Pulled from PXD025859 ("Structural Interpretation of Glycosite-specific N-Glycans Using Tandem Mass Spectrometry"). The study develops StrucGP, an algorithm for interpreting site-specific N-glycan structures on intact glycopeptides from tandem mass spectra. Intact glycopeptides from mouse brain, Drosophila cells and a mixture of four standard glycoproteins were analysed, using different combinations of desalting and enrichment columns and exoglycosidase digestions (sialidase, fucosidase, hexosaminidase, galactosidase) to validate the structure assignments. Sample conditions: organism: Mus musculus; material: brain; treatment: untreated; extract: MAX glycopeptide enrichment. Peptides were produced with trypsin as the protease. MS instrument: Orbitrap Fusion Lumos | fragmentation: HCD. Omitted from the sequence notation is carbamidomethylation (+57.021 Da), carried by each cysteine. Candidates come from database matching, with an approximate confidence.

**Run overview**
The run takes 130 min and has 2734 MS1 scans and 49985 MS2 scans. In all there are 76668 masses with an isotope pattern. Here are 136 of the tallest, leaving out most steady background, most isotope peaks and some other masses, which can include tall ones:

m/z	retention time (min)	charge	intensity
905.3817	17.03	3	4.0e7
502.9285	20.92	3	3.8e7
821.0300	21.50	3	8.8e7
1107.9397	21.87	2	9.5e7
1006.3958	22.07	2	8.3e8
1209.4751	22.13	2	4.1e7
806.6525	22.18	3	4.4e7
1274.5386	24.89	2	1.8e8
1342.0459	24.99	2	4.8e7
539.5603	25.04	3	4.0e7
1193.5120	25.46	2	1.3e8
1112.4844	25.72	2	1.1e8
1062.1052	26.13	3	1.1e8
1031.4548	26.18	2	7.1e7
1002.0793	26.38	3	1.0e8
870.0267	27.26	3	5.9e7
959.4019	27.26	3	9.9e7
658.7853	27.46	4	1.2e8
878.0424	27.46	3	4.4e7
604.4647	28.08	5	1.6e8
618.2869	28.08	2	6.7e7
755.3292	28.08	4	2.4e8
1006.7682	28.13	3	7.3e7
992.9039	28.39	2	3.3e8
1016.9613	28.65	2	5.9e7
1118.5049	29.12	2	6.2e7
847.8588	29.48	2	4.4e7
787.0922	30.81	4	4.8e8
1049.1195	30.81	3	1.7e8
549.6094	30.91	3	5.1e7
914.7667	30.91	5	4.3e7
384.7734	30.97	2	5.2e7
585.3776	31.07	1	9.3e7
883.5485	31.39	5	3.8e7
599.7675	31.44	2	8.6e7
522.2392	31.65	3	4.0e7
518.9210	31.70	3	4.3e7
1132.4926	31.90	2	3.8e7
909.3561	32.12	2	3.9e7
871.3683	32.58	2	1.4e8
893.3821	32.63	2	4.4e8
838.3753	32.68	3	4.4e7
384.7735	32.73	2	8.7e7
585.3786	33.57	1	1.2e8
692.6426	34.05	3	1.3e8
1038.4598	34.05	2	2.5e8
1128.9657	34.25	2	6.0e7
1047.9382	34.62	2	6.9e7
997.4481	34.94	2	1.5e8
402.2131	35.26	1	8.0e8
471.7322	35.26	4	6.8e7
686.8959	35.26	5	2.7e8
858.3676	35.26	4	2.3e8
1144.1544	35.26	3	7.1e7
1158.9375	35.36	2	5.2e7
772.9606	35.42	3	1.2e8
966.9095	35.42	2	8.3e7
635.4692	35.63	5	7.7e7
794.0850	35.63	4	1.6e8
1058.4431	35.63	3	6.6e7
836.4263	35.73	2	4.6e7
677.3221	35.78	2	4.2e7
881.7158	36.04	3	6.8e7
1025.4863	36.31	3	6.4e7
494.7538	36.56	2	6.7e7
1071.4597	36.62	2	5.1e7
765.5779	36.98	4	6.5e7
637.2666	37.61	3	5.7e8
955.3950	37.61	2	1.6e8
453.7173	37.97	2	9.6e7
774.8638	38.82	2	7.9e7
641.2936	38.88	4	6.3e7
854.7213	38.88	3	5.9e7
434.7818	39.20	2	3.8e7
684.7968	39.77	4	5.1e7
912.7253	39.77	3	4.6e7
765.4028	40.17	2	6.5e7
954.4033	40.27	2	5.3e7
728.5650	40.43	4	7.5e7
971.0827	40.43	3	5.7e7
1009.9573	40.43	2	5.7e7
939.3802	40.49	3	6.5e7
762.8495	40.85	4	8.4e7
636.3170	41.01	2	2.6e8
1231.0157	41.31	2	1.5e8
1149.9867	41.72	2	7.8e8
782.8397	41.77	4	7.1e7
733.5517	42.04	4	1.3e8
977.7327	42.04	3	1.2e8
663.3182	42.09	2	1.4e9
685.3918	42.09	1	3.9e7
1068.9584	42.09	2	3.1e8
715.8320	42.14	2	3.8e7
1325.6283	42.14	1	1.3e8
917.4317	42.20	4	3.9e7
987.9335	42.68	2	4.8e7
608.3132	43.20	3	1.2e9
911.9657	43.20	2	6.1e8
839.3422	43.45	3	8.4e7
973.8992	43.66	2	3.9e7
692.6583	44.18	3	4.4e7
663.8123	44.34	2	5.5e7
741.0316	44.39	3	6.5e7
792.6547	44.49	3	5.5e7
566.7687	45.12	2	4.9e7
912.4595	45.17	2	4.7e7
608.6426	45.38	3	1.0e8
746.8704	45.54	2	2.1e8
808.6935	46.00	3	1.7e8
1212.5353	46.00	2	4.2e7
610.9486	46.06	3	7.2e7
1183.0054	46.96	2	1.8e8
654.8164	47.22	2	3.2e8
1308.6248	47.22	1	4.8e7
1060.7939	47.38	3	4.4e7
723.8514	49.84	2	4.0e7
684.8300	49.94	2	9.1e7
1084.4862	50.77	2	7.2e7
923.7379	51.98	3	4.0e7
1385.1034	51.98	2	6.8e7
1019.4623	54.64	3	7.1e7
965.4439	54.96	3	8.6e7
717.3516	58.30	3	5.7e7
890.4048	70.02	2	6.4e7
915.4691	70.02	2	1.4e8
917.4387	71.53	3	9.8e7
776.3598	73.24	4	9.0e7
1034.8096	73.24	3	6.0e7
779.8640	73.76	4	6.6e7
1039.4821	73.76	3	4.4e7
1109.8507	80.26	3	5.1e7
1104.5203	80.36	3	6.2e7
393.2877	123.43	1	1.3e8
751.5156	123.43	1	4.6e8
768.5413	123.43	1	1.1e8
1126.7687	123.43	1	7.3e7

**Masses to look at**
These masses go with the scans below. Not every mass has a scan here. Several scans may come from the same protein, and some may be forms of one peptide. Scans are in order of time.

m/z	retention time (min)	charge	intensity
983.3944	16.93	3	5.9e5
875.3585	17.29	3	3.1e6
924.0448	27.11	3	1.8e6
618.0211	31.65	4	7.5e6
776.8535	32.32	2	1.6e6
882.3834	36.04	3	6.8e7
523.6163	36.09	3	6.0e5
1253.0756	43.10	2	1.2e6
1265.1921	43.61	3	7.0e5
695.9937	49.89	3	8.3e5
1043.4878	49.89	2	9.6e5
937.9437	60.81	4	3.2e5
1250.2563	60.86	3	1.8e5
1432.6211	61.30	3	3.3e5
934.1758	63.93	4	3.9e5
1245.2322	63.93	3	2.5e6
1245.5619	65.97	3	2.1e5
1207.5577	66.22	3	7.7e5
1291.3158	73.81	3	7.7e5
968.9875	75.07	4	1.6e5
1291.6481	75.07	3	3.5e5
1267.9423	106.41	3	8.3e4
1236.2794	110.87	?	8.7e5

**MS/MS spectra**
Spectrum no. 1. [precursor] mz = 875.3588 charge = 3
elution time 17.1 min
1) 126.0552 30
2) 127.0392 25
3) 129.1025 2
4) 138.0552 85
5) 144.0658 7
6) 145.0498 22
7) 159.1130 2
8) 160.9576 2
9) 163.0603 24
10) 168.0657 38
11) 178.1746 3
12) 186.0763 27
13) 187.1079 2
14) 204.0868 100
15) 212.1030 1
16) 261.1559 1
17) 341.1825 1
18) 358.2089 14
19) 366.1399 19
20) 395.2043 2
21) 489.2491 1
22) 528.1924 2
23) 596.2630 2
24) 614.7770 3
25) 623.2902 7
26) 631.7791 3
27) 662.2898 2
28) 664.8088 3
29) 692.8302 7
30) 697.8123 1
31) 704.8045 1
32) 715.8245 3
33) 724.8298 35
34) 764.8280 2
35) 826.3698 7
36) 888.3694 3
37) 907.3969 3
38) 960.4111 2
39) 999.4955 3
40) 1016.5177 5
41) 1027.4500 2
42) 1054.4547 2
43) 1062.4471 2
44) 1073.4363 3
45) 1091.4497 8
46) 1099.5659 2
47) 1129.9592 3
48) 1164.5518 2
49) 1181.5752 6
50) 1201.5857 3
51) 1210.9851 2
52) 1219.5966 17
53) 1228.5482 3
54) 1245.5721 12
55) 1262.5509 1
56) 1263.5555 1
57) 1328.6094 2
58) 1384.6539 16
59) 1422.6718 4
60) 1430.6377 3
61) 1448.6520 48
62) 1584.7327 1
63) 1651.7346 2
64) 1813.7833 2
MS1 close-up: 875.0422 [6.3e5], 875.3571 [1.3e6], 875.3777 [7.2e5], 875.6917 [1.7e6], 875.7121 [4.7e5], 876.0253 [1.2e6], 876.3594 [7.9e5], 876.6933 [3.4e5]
Proposed peptide: SVAHN(+1378.48)M(+15.99)TMPNK
Match probability: 0.90
Alternatives: none
Source protein: Gamma-aminobutyric acid receptor subunit alpha-1 (Gabra1, P62812) (or a close relative)
Fragment matches: HexNAc oxonium at 204.0868, HexNAc fragment oxonium at 138.0552, Y1 at 1448.6520, HexNAc-2H2O oxonium at 168.0657, Y1 2+ at 724.8298, HexNAc-H2O oxonium at 186.0763, HexHexNAc oxonium at 366.1399, y3 at 358.2089, Y0 at 1245.5721, HexNAc fragment oxonium at 144.0658, Y2 2+ at 826.3698, Y0 2+ at 623.2902, b8 at 888.3694, Y3 2+ at 907.3969, Y2 at 1651.7346, Y3 at 1813.7833, b4 at 395.2043, a2 at 159.1130, Hex2HexNAc oxonium at 528.1924, b2 at 187.1079, y1-H2O at 129.1025, y3-NH3 at 341.1825, internal PN at 212.1030, y4 at 489.2491, y2 at 261.1559

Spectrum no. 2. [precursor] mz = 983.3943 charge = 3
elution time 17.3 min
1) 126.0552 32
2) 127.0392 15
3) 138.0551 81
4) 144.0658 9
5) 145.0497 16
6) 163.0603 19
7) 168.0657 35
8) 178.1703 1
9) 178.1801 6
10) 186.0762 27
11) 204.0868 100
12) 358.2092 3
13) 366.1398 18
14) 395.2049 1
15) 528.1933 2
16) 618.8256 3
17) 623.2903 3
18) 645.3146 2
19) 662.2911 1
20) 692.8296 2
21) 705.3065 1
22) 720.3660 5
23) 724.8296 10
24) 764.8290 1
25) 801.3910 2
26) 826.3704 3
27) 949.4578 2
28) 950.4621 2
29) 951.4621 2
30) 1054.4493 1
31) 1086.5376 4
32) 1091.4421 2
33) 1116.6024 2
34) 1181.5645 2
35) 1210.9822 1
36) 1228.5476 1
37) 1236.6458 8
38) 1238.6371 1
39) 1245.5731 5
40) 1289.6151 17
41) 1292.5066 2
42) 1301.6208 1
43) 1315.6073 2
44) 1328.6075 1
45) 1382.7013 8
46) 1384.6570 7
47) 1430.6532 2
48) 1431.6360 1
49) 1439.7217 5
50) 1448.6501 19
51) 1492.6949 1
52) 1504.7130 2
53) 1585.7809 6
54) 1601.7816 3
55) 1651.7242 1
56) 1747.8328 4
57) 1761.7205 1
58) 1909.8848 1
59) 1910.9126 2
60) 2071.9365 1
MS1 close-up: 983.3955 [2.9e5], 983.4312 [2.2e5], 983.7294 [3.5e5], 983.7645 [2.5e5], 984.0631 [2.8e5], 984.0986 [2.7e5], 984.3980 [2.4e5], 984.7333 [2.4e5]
Proposed peptide: SVAHN(+1702.58)MTM(+15.99)PNK
Match probability: 0.90
Alternatives: none
Source protein: Gamma-aminobutyric acid receptor subunit alpha-1 (Gabra1, P62812) (or a close relative)
Fragment matches: HexNAc oxonium at 204.0868, HexNAc fragment oxonium at 138.0551, HexNAc-2H2O oxonium at 168.0657, HexNAc-H2O oxonium at 186.0762, Y1 at 1448.6501, HexHexNAc oxonium at 366.1398, Y1 2+ at 724.8296, HexNAc fragment oxonium at 144.0658, Y0 at 1245.5731, Y0 2+ at 623.2903, y3 at 358.2092, Y2 2+ at 826.3704, Hex2HexNAc oxonium at 528.1933, b4 at 395.2049, Y2 at 1651.7242

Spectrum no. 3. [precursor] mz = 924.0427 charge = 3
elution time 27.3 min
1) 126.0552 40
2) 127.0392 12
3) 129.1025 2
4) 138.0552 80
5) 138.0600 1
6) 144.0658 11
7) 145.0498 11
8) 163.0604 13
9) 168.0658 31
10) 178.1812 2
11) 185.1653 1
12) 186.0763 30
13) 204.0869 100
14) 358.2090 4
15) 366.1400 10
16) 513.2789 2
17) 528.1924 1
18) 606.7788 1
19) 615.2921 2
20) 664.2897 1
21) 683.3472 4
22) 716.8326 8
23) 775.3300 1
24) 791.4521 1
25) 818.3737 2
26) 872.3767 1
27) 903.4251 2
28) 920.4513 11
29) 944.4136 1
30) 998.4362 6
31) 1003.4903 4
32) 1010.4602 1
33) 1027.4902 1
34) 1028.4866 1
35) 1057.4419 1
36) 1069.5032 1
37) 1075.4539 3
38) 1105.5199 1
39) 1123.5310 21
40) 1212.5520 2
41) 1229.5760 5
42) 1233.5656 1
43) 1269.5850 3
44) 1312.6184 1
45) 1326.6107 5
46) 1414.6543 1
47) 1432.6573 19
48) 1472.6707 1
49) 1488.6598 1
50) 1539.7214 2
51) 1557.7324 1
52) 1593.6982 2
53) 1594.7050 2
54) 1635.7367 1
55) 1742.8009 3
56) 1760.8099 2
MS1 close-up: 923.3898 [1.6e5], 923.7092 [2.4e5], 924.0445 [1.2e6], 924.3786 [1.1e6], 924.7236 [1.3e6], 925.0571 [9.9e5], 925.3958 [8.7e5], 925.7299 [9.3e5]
Proposed peptide: none found

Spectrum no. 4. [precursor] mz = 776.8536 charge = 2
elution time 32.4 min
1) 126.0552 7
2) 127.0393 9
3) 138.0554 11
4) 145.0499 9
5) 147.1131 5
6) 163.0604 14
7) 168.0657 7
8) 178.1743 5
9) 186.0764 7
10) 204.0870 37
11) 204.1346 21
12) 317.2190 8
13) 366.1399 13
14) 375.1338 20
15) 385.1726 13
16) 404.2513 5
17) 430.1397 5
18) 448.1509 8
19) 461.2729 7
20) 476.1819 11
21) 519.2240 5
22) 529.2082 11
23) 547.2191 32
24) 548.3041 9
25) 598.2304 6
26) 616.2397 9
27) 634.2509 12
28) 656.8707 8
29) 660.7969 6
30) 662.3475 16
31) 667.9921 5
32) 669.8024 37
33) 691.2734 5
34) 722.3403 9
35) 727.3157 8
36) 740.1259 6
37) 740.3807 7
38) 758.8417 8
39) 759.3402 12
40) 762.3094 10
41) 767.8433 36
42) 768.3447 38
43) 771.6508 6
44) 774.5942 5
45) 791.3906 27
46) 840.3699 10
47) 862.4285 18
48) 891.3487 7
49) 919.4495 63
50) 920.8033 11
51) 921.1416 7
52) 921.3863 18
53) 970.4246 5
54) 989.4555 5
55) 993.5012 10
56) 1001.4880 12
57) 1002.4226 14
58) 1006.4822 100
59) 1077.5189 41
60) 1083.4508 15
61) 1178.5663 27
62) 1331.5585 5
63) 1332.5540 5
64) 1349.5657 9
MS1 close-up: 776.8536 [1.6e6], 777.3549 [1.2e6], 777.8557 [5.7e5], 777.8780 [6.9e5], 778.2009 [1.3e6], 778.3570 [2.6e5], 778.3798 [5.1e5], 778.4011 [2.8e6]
Proposed peptide: VDCTASGAENSGSLGK
Match probability: 0.99
Alternatives: none
Source protein: G protein-regulated inducer of neurite outgrowth 1 (Gprin1, Q3UNH4)
Fragment matches: y11 at 1006.4822, y10 at 919.4495, y12 at 1077.5189, precursor-H2O 2+ 13C at 768.3447, y14 2+ at 669.8024, precursor-H2O 2+ at 767.8433, b5 at 547.2191, y8 at 791.3906, y13 at 1178.5663, y2 at 204.1346, b3 at 375.1338, y9 at 862.4285, y7 at 662.3475, b6 at 634.2509, b4 at 476.1819, b5-H2O at 529.2082, b8 at 762.3094, y6 at 548.3041, b14 at 1349.5657, b6-H2O at 616.2397, internal DCTA at 448.1509, y15 2+ at 727.3157, y3 at 317.2190, b9 at 891.3487, y5 at 461.2729, y14-H2O 2+ at 660.7969, a5 at 519.2240, b7 at 691.2734, b14-H2O 13C at 1332.5540, y11-NH3 at 989.4555, y1 at 147.1131, y4 at 404.2513, b14-H2O at 1331.5585

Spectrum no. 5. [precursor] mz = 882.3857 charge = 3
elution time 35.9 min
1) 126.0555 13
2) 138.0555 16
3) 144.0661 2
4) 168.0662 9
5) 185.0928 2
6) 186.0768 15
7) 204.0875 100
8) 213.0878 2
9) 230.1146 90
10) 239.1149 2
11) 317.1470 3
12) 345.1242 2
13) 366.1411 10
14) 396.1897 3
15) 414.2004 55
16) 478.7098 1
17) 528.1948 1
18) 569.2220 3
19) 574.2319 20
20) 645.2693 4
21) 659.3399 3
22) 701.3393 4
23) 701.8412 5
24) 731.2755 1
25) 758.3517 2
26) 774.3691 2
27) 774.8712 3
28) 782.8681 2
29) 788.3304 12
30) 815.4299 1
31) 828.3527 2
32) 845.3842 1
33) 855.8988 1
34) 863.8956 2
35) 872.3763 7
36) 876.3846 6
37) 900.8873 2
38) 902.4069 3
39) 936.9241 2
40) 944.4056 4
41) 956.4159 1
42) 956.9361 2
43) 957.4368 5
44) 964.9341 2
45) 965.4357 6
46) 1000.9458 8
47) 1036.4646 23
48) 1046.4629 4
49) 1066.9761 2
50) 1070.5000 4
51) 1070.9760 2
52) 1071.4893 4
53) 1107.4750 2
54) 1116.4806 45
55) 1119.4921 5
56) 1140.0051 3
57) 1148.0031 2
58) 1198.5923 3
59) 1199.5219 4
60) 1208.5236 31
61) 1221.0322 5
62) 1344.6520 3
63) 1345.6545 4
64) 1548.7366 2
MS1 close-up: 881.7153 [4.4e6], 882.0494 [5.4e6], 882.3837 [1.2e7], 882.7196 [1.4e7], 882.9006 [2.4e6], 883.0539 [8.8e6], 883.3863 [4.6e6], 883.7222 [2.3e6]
Proposed peptide: HTSSSGAAEGASCSERPAGSLACPSPN
Match probability: 0.90
Alternatives: none
Source protein: G protein-regulated inducer of neurite outgrowth 1 (Gprin1, Q3UNH4)
Fragment matches: y2 at 230.1146, y4 at 414.2004, b23 2+ at 1116.4806, b25 2+ at 1208.5236, b22 2+ at 1036.4646, y5 at 574.2319, b16 2+ at 788.3304, b21 2+ at 1000.9458, b18 2+ at 872.3763, precursor-H2O 3+ at 876.3846, y11 at 1070.5000, y6 at 645.2693, b20 2+ at 944.4056, b25-H2O 2+ at 1199.5219, y3 at 317.1470, y4-H2O at 396.1897, y9 at 902.4069, b19 2+ at 900.8873, internal CPS at 345.1242, y2-NH3 at 213.0878, b23-H2O 2+ at 1107.4750, internal PS at 185.0928, b2 at 239.1149, y7 at 758.3517, b9 at 828.3527, b11 at 956.4159, b11 2+ at 478.7098, y8 at 845.3842

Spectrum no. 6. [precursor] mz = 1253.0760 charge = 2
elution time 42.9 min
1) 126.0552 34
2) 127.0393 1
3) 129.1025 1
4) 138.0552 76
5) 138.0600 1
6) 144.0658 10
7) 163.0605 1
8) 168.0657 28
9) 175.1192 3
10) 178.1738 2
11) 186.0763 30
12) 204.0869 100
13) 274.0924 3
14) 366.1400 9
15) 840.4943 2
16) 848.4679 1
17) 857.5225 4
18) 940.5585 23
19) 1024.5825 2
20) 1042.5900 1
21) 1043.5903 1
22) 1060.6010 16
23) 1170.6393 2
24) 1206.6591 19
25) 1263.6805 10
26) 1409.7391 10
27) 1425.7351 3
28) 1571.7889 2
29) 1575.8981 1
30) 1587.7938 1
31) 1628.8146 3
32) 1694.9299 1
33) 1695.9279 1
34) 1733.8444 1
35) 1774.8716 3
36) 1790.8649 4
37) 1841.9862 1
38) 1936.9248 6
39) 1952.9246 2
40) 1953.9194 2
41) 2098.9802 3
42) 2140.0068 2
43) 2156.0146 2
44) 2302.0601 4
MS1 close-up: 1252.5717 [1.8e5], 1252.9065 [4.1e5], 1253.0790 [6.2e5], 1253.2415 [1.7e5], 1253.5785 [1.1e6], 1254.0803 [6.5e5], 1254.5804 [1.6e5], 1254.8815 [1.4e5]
Proposed peptide: no confident match

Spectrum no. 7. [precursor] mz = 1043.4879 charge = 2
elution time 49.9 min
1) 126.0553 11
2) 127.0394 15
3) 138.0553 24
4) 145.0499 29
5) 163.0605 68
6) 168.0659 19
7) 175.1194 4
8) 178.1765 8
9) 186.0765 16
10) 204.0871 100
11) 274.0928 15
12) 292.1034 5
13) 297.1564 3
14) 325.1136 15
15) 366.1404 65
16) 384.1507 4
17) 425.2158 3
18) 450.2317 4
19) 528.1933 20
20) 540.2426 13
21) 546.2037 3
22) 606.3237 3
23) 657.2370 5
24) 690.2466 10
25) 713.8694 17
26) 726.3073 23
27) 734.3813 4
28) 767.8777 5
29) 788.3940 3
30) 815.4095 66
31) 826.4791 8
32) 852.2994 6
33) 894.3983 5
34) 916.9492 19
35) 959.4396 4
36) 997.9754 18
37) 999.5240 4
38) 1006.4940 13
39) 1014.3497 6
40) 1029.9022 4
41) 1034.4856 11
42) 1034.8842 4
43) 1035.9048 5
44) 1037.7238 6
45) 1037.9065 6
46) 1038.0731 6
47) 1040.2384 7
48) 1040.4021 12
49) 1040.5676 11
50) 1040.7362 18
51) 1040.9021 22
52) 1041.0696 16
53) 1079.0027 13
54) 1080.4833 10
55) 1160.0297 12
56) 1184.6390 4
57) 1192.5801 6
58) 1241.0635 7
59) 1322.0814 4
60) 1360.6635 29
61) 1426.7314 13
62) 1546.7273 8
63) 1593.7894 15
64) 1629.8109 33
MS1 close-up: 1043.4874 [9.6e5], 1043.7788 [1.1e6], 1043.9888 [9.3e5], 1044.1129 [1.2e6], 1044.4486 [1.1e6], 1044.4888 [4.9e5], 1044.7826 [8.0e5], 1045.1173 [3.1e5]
Proposed peptide: PAQQDGEPAWGSGAGAGVTSSR
Match probability: 0.99
Alternatives: none
Source protein: Reticulon-1 (Rtn1, Q8K0T0)
Fragment matches: y15 at 1360.6635, b7 at 726.3073, y12 at 1006.4940, b5 at 540.2426, precursor-H2O 2+ at 1034.4856, b10 at 1080.4833, y17 at 1546.7273, y13 at 1192.5801, b9 at 894.3983, y1 at 175.1194, y20 2+ at 959.4396, y4 at 450.2317, y8 at 734.3813, b3 at 297.1564, y6 at 606.3237, y9-NH3 at 788.3940, b4 at 425.2158

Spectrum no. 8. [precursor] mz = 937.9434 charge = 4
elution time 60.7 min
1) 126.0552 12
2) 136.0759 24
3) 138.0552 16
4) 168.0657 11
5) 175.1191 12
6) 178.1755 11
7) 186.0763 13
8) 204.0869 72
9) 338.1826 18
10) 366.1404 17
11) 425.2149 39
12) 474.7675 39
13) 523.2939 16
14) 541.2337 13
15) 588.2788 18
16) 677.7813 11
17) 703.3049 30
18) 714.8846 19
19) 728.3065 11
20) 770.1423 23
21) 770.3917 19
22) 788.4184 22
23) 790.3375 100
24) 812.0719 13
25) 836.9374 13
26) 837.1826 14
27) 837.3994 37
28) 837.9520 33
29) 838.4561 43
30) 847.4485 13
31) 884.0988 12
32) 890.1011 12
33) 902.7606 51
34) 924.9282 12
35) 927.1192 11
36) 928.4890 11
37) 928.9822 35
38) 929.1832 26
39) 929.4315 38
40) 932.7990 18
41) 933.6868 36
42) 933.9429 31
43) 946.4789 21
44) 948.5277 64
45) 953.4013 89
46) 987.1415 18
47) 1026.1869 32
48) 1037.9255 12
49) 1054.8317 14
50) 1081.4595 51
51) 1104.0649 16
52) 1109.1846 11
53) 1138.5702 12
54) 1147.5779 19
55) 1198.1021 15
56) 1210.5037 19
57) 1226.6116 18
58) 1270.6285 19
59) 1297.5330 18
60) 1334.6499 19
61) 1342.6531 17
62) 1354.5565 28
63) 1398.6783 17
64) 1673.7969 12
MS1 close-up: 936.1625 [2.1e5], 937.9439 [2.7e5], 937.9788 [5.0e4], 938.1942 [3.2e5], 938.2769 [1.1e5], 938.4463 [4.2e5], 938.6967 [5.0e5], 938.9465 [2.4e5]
Proposed peptide: KHQVVQDLPPANTFVGTGDTTSTGSEQYSDYSYR
Match probability: 0.99
Alternatives: none
Source protein: Protocadherin 1 (Pcdh1, F7BJK1)
Fragment matches: y6 at 790.3375, y7 at 953.4013, b8 at 948.5277, y8 at 1081.4595, b15 2+ 13C at 838.4561, y3 at 425.2149, b8 2+ at 474.7675, precursor-NH3 4+ at 933.6868, b15 2+ at 837.9520, precursor-NH3 4+ 13C at 933.9429, y5 at 703.3049, y11 at 1354.5565, Imm-Y at 136.0759, b14 2+ at 788.4184, b22 2+ at 1147.5779, y9 at 1210.5037, b13 2+ at 714.8846, b26 2+ at 1334.6499, y4 at 588.2788, b28 3+ at 987.1415, y10 at 1297.5330, y2 at 338.1826, b24 2+ at 1226.6116, b27 2+ at 1398.6783, b9 2+ at 523.2939, b21 2+ at 1104.0649, b23 2+ at 1198.1021, y8 2+ at 541.2337, b22-H2O 2+ at 1138.5702, b26 3+ at 890.1011, y1 at 175.1191, y19 2+ at 1037.9255, y12 2+ at 728.3065, y11 2+ at 677.7813

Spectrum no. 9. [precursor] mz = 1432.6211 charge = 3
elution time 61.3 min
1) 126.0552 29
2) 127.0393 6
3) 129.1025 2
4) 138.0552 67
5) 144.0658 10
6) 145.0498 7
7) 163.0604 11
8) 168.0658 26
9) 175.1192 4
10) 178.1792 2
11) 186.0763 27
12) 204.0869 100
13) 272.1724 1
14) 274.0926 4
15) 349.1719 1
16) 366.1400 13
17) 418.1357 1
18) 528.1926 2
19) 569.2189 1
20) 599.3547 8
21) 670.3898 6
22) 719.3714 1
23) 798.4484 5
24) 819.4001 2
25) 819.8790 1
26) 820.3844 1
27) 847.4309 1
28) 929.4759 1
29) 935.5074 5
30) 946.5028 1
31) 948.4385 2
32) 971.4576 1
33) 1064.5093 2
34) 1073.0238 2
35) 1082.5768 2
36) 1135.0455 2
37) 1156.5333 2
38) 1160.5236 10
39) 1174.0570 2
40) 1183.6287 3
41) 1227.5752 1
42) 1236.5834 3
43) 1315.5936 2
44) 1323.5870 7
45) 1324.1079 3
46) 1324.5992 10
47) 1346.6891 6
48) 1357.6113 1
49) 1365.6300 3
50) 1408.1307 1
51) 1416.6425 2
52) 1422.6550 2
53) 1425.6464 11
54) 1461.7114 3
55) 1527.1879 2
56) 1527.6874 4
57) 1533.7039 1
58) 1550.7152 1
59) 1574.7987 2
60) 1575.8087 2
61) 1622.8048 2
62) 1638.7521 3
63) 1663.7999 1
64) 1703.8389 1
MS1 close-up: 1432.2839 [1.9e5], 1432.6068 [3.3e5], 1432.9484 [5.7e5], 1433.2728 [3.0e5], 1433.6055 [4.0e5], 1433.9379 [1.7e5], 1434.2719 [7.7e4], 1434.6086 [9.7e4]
Proposed peptide: ANDSDQGANAEIDYTFHQAPEVVR carrying about 1648 Da of N-glycan of unsettled composition, taking the precursor as the M+1 isotope peak
Match probability: 0.90
Alternatives: none
Source protein: Protocadherin 1 (Pcdh1, F7BJK1)
Fragment matches: HexNAc oxonium at 204.0869, HexNAc fragment oxonium at 138.0552, HexNAc-H2O oxonium at 186.0763, HexNAc-2H2O oxonium at 168.0658, HexHexNAc oxonium at 366.1400, Y1 2+ at 1425.6464, HexNAc fragment oxonium at 144.0658, y5 at 599.3547, y6 at 670.3898, y11 at 1346.6891, y8 at 935.5074, y7 at 798.4484, Y2 2+ 13C at 1527.6874, y1 at 175.1192, Y0 2+ at 1324.1079, y12 at 1461.7114, y10 at 1183.6287, y9 at 1082.5768, Y2 2+ at 1527.1879, y13 13C at 1575.8087, y21 2+ at 1174.0570, y13 at 1574.7987, y19-NH3 2+ at 1064.5093, y19 2+ at 1073.0238, Hex2HexNAc oxonium at 528.1926, y14 at 1703.8389

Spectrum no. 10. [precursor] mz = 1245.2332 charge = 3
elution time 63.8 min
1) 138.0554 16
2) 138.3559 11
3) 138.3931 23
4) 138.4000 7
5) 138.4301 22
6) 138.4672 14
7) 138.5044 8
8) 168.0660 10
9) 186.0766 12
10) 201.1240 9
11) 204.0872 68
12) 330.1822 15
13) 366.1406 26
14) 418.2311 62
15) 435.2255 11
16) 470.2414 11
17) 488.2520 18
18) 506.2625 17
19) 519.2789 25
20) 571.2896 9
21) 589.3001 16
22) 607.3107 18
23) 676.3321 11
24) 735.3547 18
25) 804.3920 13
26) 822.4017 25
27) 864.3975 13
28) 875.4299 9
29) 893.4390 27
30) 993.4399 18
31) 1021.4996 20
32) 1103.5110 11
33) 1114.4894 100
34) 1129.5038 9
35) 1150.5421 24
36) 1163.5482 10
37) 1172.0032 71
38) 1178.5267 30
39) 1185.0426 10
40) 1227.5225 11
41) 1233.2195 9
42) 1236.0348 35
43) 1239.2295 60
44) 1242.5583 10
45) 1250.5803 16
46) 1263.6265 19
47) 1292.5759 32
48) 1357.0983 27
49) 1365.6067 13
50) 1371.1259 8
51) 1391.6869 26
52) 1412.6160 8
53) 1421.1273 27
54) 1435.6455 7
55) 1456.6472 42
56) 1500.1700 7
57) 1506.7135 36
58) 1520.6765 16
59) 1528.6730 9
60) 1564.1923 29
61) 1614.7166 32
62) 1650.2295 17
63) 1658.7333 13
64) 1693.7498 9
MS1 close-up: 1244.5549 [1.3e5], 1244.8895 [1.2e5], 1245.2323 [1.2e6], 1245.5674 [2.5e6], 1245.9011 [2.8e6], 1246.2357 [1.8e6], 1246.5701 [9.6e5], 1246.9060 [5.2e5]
Proposed peptide: VTFSATSQAQELQDPSQHSYYDSGLEESETPSSK
Match probability: 0.99
Alternatives: none
Source protein: Protocadherin 1 (Pcdh1, F7BJK1)
Fragment matches: y20 2+ at 1114.4894, y21 2+ at 1172.0032, y4 at 418.2311, precursor-H2O 3+ at 1239.2295, y26 2+ at 1456.6472, b14 at 1506.7135, y22 2+ at 1236.0348, y23 2+ at 1292.5759, y29 2+ at 1614.7166, y32 3+ at 1178.5267, y28 2+ at 1564.1923, y25 2+ at 1421.1273, y24 2+ at 1357.0983, b9 at 893.4390, b13 at 1391.6869, y5 at 519.2789, b8 at 822.4017, b11 at 1150.5421, b10 at 1021.4996, b12 at 1263.6265, y7 at 735.3547, b5-H2O at 488.2520, y9 at 993.4399, b6 at 607.3107, b5 at 506.2625, y30 2+ at 1650.2295, b6-H2O at 589.3001, y12 at 1250.5803, y27 2+ at 1520.6765, b3-H2O at 330.1822, y8 at 864.3975, b8-H2O at 804.3920, y13 at 1365.6067, b30 2+ at 1658.7333, b4 at 435.2255, b7-H2O at 676.3321, y22-NH3 2+ at 1227.5225, b20 2+ at 1103.5110, b22 2+ at 1242.5583, b21 2+ at 1185.0426, y11 at 1163.5482, b2 at 201.1240, b9-H2O at 875.4299, y14 at 1528.6730, y31 2+ at 1693.7498, y31 3+ at 1129.5038, b25 2+ at 1371.1259, y25-NH3 2+ at 1412.6160, b27 2+ at 1500.1700, b26 2+ at 1435.6455

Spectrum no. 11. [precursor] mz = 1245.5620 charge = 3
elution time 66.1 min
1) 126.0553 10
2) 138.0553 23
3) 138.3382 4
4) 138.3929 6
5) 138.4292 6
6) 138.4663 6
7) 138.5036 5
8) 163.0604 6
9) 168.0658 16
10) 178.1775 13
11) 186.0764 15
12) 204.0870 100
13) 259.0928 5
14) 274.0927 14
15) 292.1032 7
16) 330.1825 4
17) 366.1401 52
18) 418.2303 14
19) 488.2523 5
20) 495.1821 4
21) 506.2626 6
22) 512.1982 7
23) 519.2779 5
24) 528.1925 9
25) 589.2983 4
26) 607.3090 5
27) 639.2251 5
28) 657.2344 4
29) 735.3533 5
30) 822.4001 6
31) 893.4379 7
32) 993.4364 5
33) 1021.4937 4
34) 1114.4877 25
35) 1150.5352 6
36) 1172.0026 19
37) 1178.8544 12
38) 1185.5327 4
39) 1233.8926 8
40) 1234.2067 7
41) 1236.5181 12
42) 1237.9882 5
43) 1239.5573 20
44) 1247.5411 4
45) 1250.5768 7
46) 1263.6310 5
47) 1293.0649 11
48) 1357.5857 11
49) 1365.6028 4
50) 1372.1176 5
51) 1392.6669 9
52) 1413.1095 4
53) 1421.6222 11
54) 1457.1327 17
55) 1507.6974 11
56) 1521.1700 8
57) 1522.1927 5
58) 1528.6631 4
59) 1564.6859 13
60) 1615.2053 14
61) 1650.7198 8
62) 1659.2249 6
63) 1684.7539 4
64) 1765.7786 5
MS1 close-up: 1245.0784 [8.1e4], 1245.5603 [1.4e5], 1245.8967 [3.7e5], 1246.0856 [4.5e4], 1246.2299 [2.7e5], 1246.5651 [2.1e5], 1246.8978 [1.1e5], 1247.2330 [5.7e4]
Compared with scan 10, this peptide measures about 0.99 Da heavier. Shared peaks include that scan's y5, y7, y9, y12, y13, y14, y20 2+ and y21 2+. Moved by the same mass, divided by the ion's charge: that scan's b13 to 1392.6669, b14 to 1507.6974, b21 2+ to 1185.5327, b30 2+ to 1659.2249, y22 2+ to 1236.5181.
Proposed peptide: VTFSATSQAQELQ(+0.98)DPSQHSYYDSGLEESETPSSK
Match probability: 0.99
Alternatives: none
Source protein: Protocadherin 1 (Pcdh1, F7BJK1)
Fragment matches: y20 2+ at 1114.4877, precursor-H2O 3+ at 1239.5573, y21 2+ at 1172.0026, y26 2+ at 1457.1327, y29 2+ at 1615.2053, y4 at 418.2303, y28 2+ at 1564.6859, y22 2+ at 1236.5181, y32 3+ at 1178.8544, y23 2+ at 1293.0649, y24 2+ at 1357.5857, b14 at 1507.6974, y25 2+ at 1421.6222, b13 at 1392.6669, y27 2+ at 1521.1700, y30 2+ at 1650.7198, y12 at 1250.5768, b9 at 893.4379, b30 2+ at 1659.2249, b5 at 506.2626, b8 at 822.4001, b11 at 1150.5352, y5 at 519.2779, b5-H2O at 488.2523, internal EE at 259.0928, b12 at 1263.6310, y7 at 735.3533, b6 at 607.3090, y9 at 993.4364, y13 at 1365.6028, b21 2+ at 1185.5327, y14 at 1528.6631, b3-H2O at 330.1825, b6-H2O at 589.2983, b10 at 1021.4937, y25-NH3 2+ at 1413.1095

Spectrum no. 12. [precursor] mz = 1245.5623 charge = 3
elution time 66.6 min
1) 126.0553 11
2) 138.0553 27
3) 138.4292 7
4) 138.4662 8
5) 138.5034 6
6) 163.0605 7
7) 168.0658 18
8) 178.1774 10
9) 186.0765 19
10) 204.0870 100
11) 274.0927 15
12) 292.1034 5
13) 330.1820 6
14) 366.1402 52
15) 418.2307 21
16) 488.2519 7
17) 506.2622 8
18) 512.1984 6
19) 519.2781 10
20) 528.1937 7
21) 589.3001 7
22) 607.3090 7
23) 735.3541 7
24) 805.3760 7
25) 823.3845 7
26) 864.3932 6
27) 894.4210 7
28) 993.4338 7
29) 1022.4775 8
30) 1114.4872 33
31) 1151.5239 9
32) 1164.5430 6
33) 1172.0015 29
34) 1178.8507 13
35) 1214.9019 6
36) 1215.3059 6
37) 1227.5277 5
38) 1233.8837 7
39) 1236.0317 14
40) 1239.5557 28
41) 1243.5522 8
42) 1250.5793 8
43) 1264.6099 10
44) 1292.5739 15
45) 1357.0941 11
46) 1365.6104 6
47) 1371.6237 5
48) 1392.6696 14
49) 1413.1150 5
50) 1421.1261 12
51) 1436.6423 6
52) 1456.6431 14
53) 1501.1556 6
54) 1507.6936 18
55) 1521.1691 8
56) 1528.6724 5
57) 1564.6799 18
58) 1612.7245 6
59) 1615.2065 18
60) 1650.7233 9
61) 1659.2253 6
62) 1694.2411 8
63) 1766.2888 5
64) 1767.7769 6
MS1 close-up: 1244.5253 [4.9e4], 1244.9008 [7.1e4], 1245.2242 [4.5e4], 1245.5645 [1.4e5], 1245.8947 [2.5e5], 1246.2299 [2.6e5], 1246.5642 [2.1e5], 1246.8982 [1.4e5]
The same precursor as scan 11. A modification may sit on another residue here, which would move the fragments between the two sites. Shared peaks include that scan's y14, y20 2+, y21 2+, y27 2+, y28 2+, y29 2+, y30 2+ and y32 3+.
Proposed peptide: VTFSATSQ(+0.98)AQELQDPSQHSYYDSGLEESETPSSK
Match probability: 0.98
Alternatives: none
Source protein: Protocadherin 1 (Pcdh1, F7BJK1)
Fragment matches: y20 2+ at 1114.4872, y21 2+ at 1172.0015, precursor-H2O 3+ at 1239.5557, y4 at 418.2307, y29 2+ at 1615.2065, b14 at 1507.6936, y28 2+ at 1564.6799, y23 2+ at 1292.5739, y26 2+ at 1456.6431, y22 2+ at 1236.0317, b13 at 1392.6696, y32 3+ at 1178.8507, y25 2+ at 1421.1261, y24 2+ at 1357.0941, y5 at 519.2781, b12 at 1264.6099, y30 2+ at 1650.7233, b11 at 1151.5239, b10 at 1022.4775, y27 2+ at 1521.1691, y12 at 1250.5793, y31 2+ at 1694.2411, b5 at 506.2622, b6-H2O at 589.3001, y9 at 993.4338, b9 at 894.4210, b6 at 607.3090, y7 at 735.3541, b5-H2O at 488.2519, b8 at 823.3845, b8-H2O at 805.3760, b30 2+ at 1659.2253, y32 2+ at 1767.7769, y13 at 1365.6104, y8 at 864.3932, b3-H2O at 330.1820, y14 at 1528.6724, y22-NH3 2+ at 1227.5277, b25 2+ at 1371.6237

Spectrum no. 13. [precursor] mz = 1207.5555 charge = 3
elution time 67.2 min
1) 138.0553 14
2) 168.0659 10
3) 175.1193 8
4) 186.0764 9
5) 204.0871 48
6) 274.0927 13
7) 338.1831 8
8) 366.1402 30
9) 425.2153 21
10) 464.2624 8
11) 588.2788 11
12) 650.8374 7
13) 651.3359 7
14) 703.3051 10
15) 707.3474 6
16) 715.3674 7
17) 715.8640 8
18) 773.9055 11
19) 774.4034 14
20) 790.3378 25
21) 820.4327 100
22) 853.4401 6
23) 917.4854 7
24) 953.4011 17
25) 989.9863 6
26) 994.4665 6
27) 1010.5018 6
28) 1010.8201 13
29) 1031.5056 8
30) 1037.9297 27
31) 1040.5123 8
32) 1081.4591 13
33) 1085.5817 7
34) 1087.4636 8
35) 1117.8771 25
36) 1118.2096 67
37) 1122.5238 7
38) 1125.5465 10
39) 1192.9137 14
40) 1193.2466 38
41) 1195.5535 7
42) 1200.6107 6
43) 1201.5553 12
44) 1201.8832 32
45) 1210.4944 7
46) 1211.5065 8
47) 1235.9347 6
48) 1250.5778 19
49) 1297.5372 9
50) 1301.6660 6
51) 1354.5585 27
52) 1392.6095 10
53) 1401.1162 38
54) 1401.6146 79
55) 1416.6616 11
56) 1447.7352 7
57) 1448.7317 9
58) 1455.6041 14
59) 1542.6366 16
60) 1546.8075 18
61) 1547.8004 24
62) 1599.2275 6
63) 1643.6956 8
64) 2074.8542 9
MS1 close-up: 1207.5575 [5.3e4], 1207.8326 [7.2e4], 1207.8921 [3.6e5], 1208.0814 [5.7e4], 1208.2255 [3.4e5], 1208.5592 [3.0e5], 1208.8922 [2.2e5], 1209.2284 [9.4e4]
Relative to scan 8, this peptide measures about 128.10 Da lighter. Recurring here: that scan's y5, y6, y7, y8, y9, y10, y11 and y19 2+. Moved by the same mass, divided by the ion's charge: scan 8's b8 to 820.4327 (b7 here), b13 2+ to 650.8374 (b12 2+ here), b15 2+ to 773.9055 (b14 2+ here).
Proposed peptide: HQVVQDLPPANTFVGTGDTTSTGSEQYSDYSYR
Match probability: 0.99
Alternatives: none
Source protein: Protocadherin 1 (Pcdh1, F7BJK1)
Fragment matches: b7 at 820.4327, y26 2+ 13C at 1401.6146, y26 2+ at 1401.1162, precursor-NH3 3+ at 1201.8832, y11 at 1354.5585, y19 2+ at 1037.9297, y6 at 790.3378, b14 13C at 1547.8004, y3 at 425.2153, b14 at 1546.8075, y7 at 953.4011, y13 at 1542.6366, y12 at 1455.6041, b14 2+ 13C at 774.4034, y8 at 1081.4591, precursor-H2O 3+ at 1201.5553, y4 at 588.2788, b14 2+ at 773.9055, y5 at 703.3051, y26-NH3 2+ at 1392.6095, b22-NH3 2+ at 1125.5465, b13 13C at 1448.7317, y19 at 2074.8542, y10 at 1297.5372, y9 13C at 1211.5065, y20 2+ at 1087.4636, b4 at 464.2624, y14 at 1643.6956, b20-NH3 2+ at 1031.5056, b13-NH3 2+ at 715.8640, y2 at 338.1831, y1 at 175.1193, b8 at 917.4854, y9 at 1210.4944, b12 2+ 13C at 651.3359, b13 at 1447.7352, b10 at 1085.5817, b12 2+ at 650.8374, b13-H2O 2+ at 715.3674, b6 at 707.3474

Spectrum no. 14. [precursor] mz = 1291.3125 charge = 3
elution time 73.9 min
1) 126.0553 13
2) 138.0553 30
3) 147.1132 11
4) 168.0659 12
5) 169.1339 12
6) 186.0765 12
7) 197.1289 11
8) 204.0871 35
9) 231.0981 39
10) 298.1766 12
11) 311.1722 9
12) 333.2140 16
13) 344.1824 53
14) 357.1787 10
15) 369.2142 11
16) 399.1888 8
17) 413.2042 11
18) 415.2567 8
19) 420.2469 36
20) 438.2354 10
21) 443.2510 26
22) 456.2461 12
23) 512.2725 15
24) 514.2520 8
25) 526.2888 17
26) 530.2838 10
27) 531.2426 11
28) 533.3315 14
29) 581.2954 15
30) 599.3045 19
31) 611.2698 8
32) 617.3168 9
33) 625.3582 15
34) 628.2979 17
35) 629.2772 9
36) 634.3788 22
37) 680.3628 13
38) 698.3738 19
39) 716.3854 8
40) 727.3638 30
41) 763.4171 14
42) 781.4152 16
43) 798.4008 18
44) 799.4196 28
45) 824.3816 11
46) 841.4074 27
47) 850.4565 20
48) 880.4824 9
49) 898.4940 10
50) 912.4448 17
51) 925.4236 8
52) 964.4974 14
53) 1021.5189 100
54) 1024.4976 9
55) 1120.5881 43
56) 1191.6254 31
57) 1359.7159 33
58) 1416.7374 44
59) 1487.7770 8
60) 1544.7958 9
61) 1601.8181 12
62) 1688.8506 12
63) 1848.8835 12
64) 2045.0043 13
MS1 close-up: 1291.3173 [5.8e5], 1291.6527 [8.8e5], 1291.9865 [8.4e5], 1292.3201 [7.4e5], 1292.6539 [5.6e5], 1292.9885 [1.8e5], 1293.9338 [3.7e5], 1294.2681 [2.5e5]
Proposed peptide: TELVSSVTVAPVTSENVNPVCSGGAGPAAVGNSETLSSVK
Match probability: 0.90
Alternatives: none
Source protein: G protein-regulated inducer of neurite outgrowth 1 (Gprin1, Q3UNH4)
Fragment matches: y10 at 1021.5189, b3 at 344.1824, y15 at 1416.7374, y11 at 1120.5881, b2 at 231.0981, y4 at 420.2469, y14 at 1359.7159, y12 at 1191.6254, b8-H2O at 799.4196, b4 at 443.2510, y6 at 634.3788, y8 at 850.4565, b7-H2O at 698.3738, b6-H2O at 599.3045, internal PVTSEN at 628.2979, y3 at 333.2140, b5-H2O at 512.2725, y9 at 964.4974, y7 at 763.4171, y5 at 533.3315, y22 at 2045.0043, y14 2+ at 680.3628, y18 at 1601.8181, y20 at 1848.8835, y19 at 1688.8506, internal PVT at 298.1766, internal PV-CO at 169.1339, y1 at 147.1132, internal TVAP at 369.2142, internal PV at 197.1289, b9-H2O at 898.4940, b5 at 530.2838, internal VNP at 311.1722, y17 at 1544.7958, b6 at 617.3168, y16 at 1487.7770, internal PVTSE at 514.2520, b7 at 716.3854, a4 at 415.2567

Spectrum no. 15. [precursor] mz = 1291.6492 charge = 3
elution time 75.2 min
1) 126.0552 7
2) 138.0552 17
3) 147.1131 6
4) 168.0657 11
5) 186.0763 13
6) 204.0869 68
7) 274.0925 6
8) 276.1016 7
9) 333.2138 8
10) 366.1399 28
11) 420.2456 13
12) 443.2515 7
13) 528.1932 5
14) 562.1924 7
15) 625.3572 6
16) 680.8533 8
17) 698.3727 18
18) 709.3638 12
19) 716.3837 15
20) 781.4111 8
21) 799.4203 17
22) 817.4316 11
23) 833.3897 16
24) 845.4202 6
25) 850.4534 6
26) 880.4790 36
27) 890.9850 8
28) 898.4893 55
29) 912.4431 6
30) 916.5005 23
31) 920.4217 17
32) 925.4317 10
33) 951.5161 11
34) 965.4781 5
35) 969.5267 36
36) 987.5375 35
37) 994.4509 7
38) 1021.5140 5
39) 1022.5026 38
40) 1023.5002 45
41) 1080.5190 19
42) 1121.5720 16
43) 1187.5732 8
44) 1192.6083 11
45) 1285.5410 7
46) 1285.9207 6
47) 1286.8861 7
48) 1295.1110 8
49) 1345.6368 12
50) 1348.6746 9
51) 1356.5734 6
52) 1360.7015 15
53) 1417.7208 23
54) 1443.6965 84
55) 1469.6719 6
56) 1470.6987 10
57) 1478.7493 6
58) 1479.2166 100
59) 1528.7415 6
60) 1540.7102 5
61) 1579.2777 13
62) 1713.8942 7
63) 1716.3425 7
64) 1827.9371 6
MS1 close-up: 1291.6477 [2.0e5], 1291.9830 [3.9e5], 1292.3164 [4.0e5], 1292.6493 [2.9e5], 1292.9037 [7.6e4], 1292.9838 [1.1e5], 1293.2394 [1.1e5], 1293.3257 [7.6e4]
Relative to scan 14, this peptide measures about 1.01 Da heavier. The peaks in common include that scan's b4, b7, y1, y3, y4 and y8. Moved by the same mass, divided by the ion's charge: scan 14's y14 to 1360.7015, y14 2+ to 680.8533, y15 to 1417.7208.
Proposed peptide: TELVSSVTVAPVTSENVNPVCSGGAGPAAVGN(+0.98)SETLSSVK
Match probability: 0.98
Alternatives: none
Source protein: G protein-regulated inducer of neurite outgrowth 1 (Gprin1, Q3UNH4)
Fragment matches: y31 2+ at 1479.2166, y30 2+ at 1443.6965, b9-H2O at 898.4893, y22 2+ at 1023.5002, y10 at 1022.5026, b10-H2O at 969.5267, b10 at 987.5375, b9 at 916.5005, y15 at 1417.7208, y23 2+ at 1080.5190, b7-H2O at 698.3727, b8-H2O at 799.4203, y11 at 1121.5720, y14 at 1360.7015, b7 at 716.3837, y4 at 420.2456, y33 2+ at 1579.2777, y28 2+ at 1345.6368, y15 2+ at 709.3638, y12 at 1192.6083, b8 at 817.4316, y31-NH3 2+ at 1470.6987, y20 2+ at 925.4317, y14 2+ at 680.8533, y27 2+ at 1295.1110, y3 at 333.2138, b4 at 443.2515, b17 at 1713.8942, b18 at 1827.9371, y32 2+ at 1528.7415, y8 at 850.4534, y1 at 147.1131, y19 2+ at 845.4202, y9 at 965.4781

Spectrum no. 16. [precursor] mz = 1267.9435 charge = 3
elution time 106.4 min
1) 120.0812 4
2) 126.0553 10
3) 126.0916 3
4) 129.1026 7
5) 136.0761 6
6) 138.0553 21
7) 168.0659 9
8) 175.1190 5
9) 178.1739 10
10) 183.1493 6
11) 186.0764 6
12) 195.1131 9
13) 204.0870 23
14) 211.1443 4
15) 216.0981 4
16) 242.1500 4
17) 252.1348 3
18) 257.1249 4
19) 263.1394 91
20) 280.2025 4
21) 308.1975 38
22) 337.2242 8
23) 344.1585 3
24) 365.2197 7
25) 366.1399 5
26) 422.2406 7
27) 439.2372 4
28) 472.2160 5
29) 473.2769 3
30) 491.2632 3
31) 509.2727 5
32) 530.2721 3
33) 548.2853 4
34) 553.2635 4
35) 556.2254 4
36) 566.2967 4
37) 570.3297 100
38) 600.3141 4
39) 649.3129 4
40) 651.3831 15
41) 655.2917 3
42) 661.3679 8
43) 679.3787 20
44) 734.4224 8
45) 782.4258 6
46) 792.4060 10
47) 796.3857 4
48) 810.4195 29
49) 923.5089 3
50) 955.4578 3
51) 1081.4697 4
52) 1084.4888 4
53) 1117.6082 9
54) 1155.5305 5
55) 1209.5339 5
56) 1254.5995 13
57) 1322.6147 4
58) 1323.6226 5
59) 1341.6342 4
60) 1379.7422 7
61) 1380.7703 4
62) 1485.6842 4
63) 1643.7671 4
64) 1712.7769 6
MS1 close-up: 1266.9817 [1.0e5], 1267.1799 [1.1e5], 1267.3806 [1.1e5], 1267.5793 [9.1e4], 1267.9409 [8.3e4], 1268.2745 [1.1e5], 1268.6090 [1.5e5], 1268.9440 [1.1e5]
Proposed peptide: SQQQKPEEEAVSSSQS(+79.97)PTATEIPGPLGSGLMPPLPF
Match probability: 0.70
Alternatives: SQQQKPEEEAVSSSQSPTAT(+79.97)EIPGPLGSGLMPPLPF - 0.05
Source protein: Reticulon-1 (Rtn1, Q8K0T0), if the peptide is right
Fragment matches under the best match: y5 at 570.3297, y2 at 263.1394, internal PPL at 308.1975, b11 at 1254.5995, internal PP at 195.1131, internal IPGP at 365.2197, y14 at 1379.7422, internal PGPLG at 422.2406, b16-H3PO4 at 1712.7769, internal IP-CO at 183.1493, internal PGPLGS at 509.2727, b10 at 1155.5305, b12-H2O at 1323.6226, b4 at 472.2160, Imm-F at 120.0812, b29-H2O 2+ at 1485.6842, internal LMPP at 439.2372, b12 at 1341.6342, b9 at 1084.4888, b2 at 216.0981, b15 at 1643.7671, internal PEEEA at 556.2254, internal QQ at 257.1249, internal IP at 211.1443, b5 at 600.3141, internal PGP at 252.1348, y4 at 473.2769, b8 at 955.4578, b3 at 344.1585, internal PEEEAV at 655.2917

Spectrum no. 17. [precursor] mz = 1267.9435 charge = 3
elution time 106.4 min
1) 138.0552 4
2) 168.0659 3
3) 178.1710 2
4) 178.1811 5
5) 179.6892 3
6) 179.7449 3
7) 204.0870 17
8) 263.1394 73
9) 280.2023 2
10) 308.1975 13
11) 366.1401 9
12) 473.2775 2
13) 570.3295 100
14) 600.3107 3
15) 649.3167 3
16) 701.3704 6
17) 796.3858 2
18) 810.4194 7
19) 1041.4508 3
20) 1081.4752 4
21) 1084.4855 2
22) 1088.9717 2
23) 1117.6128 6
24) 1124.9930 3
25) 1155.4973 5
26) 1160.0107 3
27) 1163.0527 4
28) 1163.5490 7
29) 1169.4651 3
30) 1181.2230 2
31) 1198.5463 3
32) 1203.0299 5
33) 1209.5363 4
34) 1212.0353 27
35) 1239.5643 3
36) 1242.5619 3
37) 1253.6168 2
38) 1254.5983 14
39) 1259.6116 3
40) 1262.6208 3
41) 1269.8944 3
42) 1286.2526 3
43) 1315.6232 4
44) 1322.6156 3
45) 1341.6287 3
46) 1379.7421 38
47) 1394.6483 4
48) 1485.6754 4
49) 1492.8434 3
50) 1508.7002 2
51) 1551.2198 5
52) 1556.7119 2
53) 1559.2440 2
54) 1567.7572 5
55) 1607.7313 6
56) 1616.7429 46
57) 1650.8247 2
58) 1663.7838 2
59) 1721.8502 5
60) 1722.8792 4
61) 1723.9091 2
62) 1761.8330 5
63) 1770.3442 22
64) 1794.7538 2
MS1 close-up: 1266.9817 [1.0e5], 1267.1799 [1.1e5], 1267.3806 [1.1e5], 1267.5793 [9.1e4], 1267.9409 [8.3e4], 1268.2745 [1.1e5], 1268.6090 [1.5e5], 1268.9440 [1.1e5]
Proposed peptide: SQQQKPEEEAVSSSQS(+79.97)PTATEIPGPLGSGLMPPLPF
Match probability: 0.55
Alternatives: SQQQKPEEEAVSSS(+79.97)QSPTATEIPGPLGSGLMPPLPF - 0.10; SQQQKPEEEAVSS(+79.97)SQSPTATEIPGPLGSGLMPPLPF - 0.10; SQQQKPEEEAVSSSQSPT(+79.97)ATEIPGPLGSGLMPPLPF - 0.10
Source protein: Reticulon-1 (Rtn1, Q8K0T0)
Fragment matches under the best match: y5 at 570.3295, y2 at 263.1394, b31 2+ at 1616.7429, y14 at 1379.7421, b22 2+ at 1212.0353, b34 2+ at 1770.3442, b11 at 1254.5983, internal PPL at 308.1975, b22-H3PO4 2+ 13C at 1163.5490, b31-H2O 2+ at 1607.7313, y6 at 701.3704, b34-NH3 2+ at 1761.8330, b30 2+ at 1551.2198, b22-H2O 2+ at 1203.0299, b21 2+ at 1155.4973, b31-H3PO4 2+ at 1567.7572, b29-H2O 2+ at 1485.6754, b22-H3PO4 2+ at 1163.0527, b12 at 1341.6287, b5 at 600.3107, b9 at 1084.4855, y4 at 473.2775

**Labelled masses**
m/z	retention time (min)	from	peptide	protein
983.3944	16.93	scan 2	SVAHN(+1702.58)MTM(+15.99)PNK	Gabra1 (or a close relative)
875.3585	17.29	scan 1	SVAHN(+1378.48)M(+15.99)TMPNK	Gabra1 (or a close relative)
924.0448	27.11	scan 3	no label	-
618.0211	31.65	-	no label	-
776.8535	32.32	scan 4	VDCTASGAENSGSLGK	Gprin1
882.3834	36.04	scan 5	HTSSSGAAEGASCSERPAGSLACPSPN	Gprin1
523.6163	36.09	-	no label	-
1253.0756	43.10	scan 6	no label	-
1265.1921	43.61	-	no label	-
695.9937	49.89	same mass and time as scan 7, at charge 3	PAQQDGEPAWGSGAGAGVTSSR	Rtn1
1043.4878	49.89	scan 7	PAQQDGEPAWGSGAGAGVTSSR	Rtn1
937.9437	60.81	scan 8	KHQVVQDLPPANTFVGTGDTTSTGSEQYSDYSYR	Pcdh1
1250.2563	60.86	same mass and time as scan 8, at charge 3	KHQVVQDLPPANTFVGTGDTTSTGSEQYSDYSYR	Pcdh1
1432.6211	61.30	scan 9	ANDSDQGANAEIDYTFHQAPEVVR plus an N-glycan near 1648 Da; its composition is open, taking the precursor as the M+1 isotope peak	Pcdh1
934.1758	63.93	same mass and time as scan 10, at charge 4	VTFSATSQAQELQDPSQHSYYDSGLEESETPSSK	Pcdh1
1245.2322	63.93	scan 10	VTFSATSQAQELQDPSQHSYYDSGLEESETPSSK	Pcdh1
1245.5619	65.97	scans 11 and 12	VTFSATSQAQELQ(+0.98)DPSQHSYYDSGLEESETPSSK	Pcdh1
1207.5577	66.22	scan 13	HQVVQDLPPANTFVGTGDTTSTGSEQYSDYSYR	Pcdh1
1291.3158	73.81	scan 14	TELVSSVTVAPVTSENVNPVCSGGAGPAAVGNSETLSSVK	Gprin1
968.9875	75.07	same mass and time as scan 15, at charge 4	TELVSSVTVAPVTSENVNPVCSGGAGPAAVGN(+0.98)SETLSSVK	Gprin1
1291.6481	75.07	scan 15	TELVSSVTVAPVTSENVNPVCSGGAGPAAVGN(+0.98)SETLSSVK	Gprin1
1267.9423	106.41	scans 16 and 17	SQQQKPEEEAVSSSQS(+79.97)PTATEIPGPLGSGLMPPLPF (uncertain)	Rtn1, if the peptide is right
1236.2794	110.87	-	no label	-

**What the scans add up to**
- Scans 4, 5, 14 and 15: 3 peptides of G protein-regulated inducer of neurite outgrowth 1 (Gprin1, Q3UNH4). These scans cover residues 29-55, 154-169 and 263-302 of its 932 residues.
- Scans 7 and 17: 2 peptides of Reticulon-1 (Rtn1, Q8K0T0). These scans cover residues 40-61 and 552-587 of its 780 residues. Scan 16 may belong here too.
- Scans 8, 9, 10, 11, 12 and 13: 4 peptides of Protocadherin 1 (Pcdh1, F7BJK1). These scans cover residues 143-166, 829-862 and 878-911 of its 1077 residues.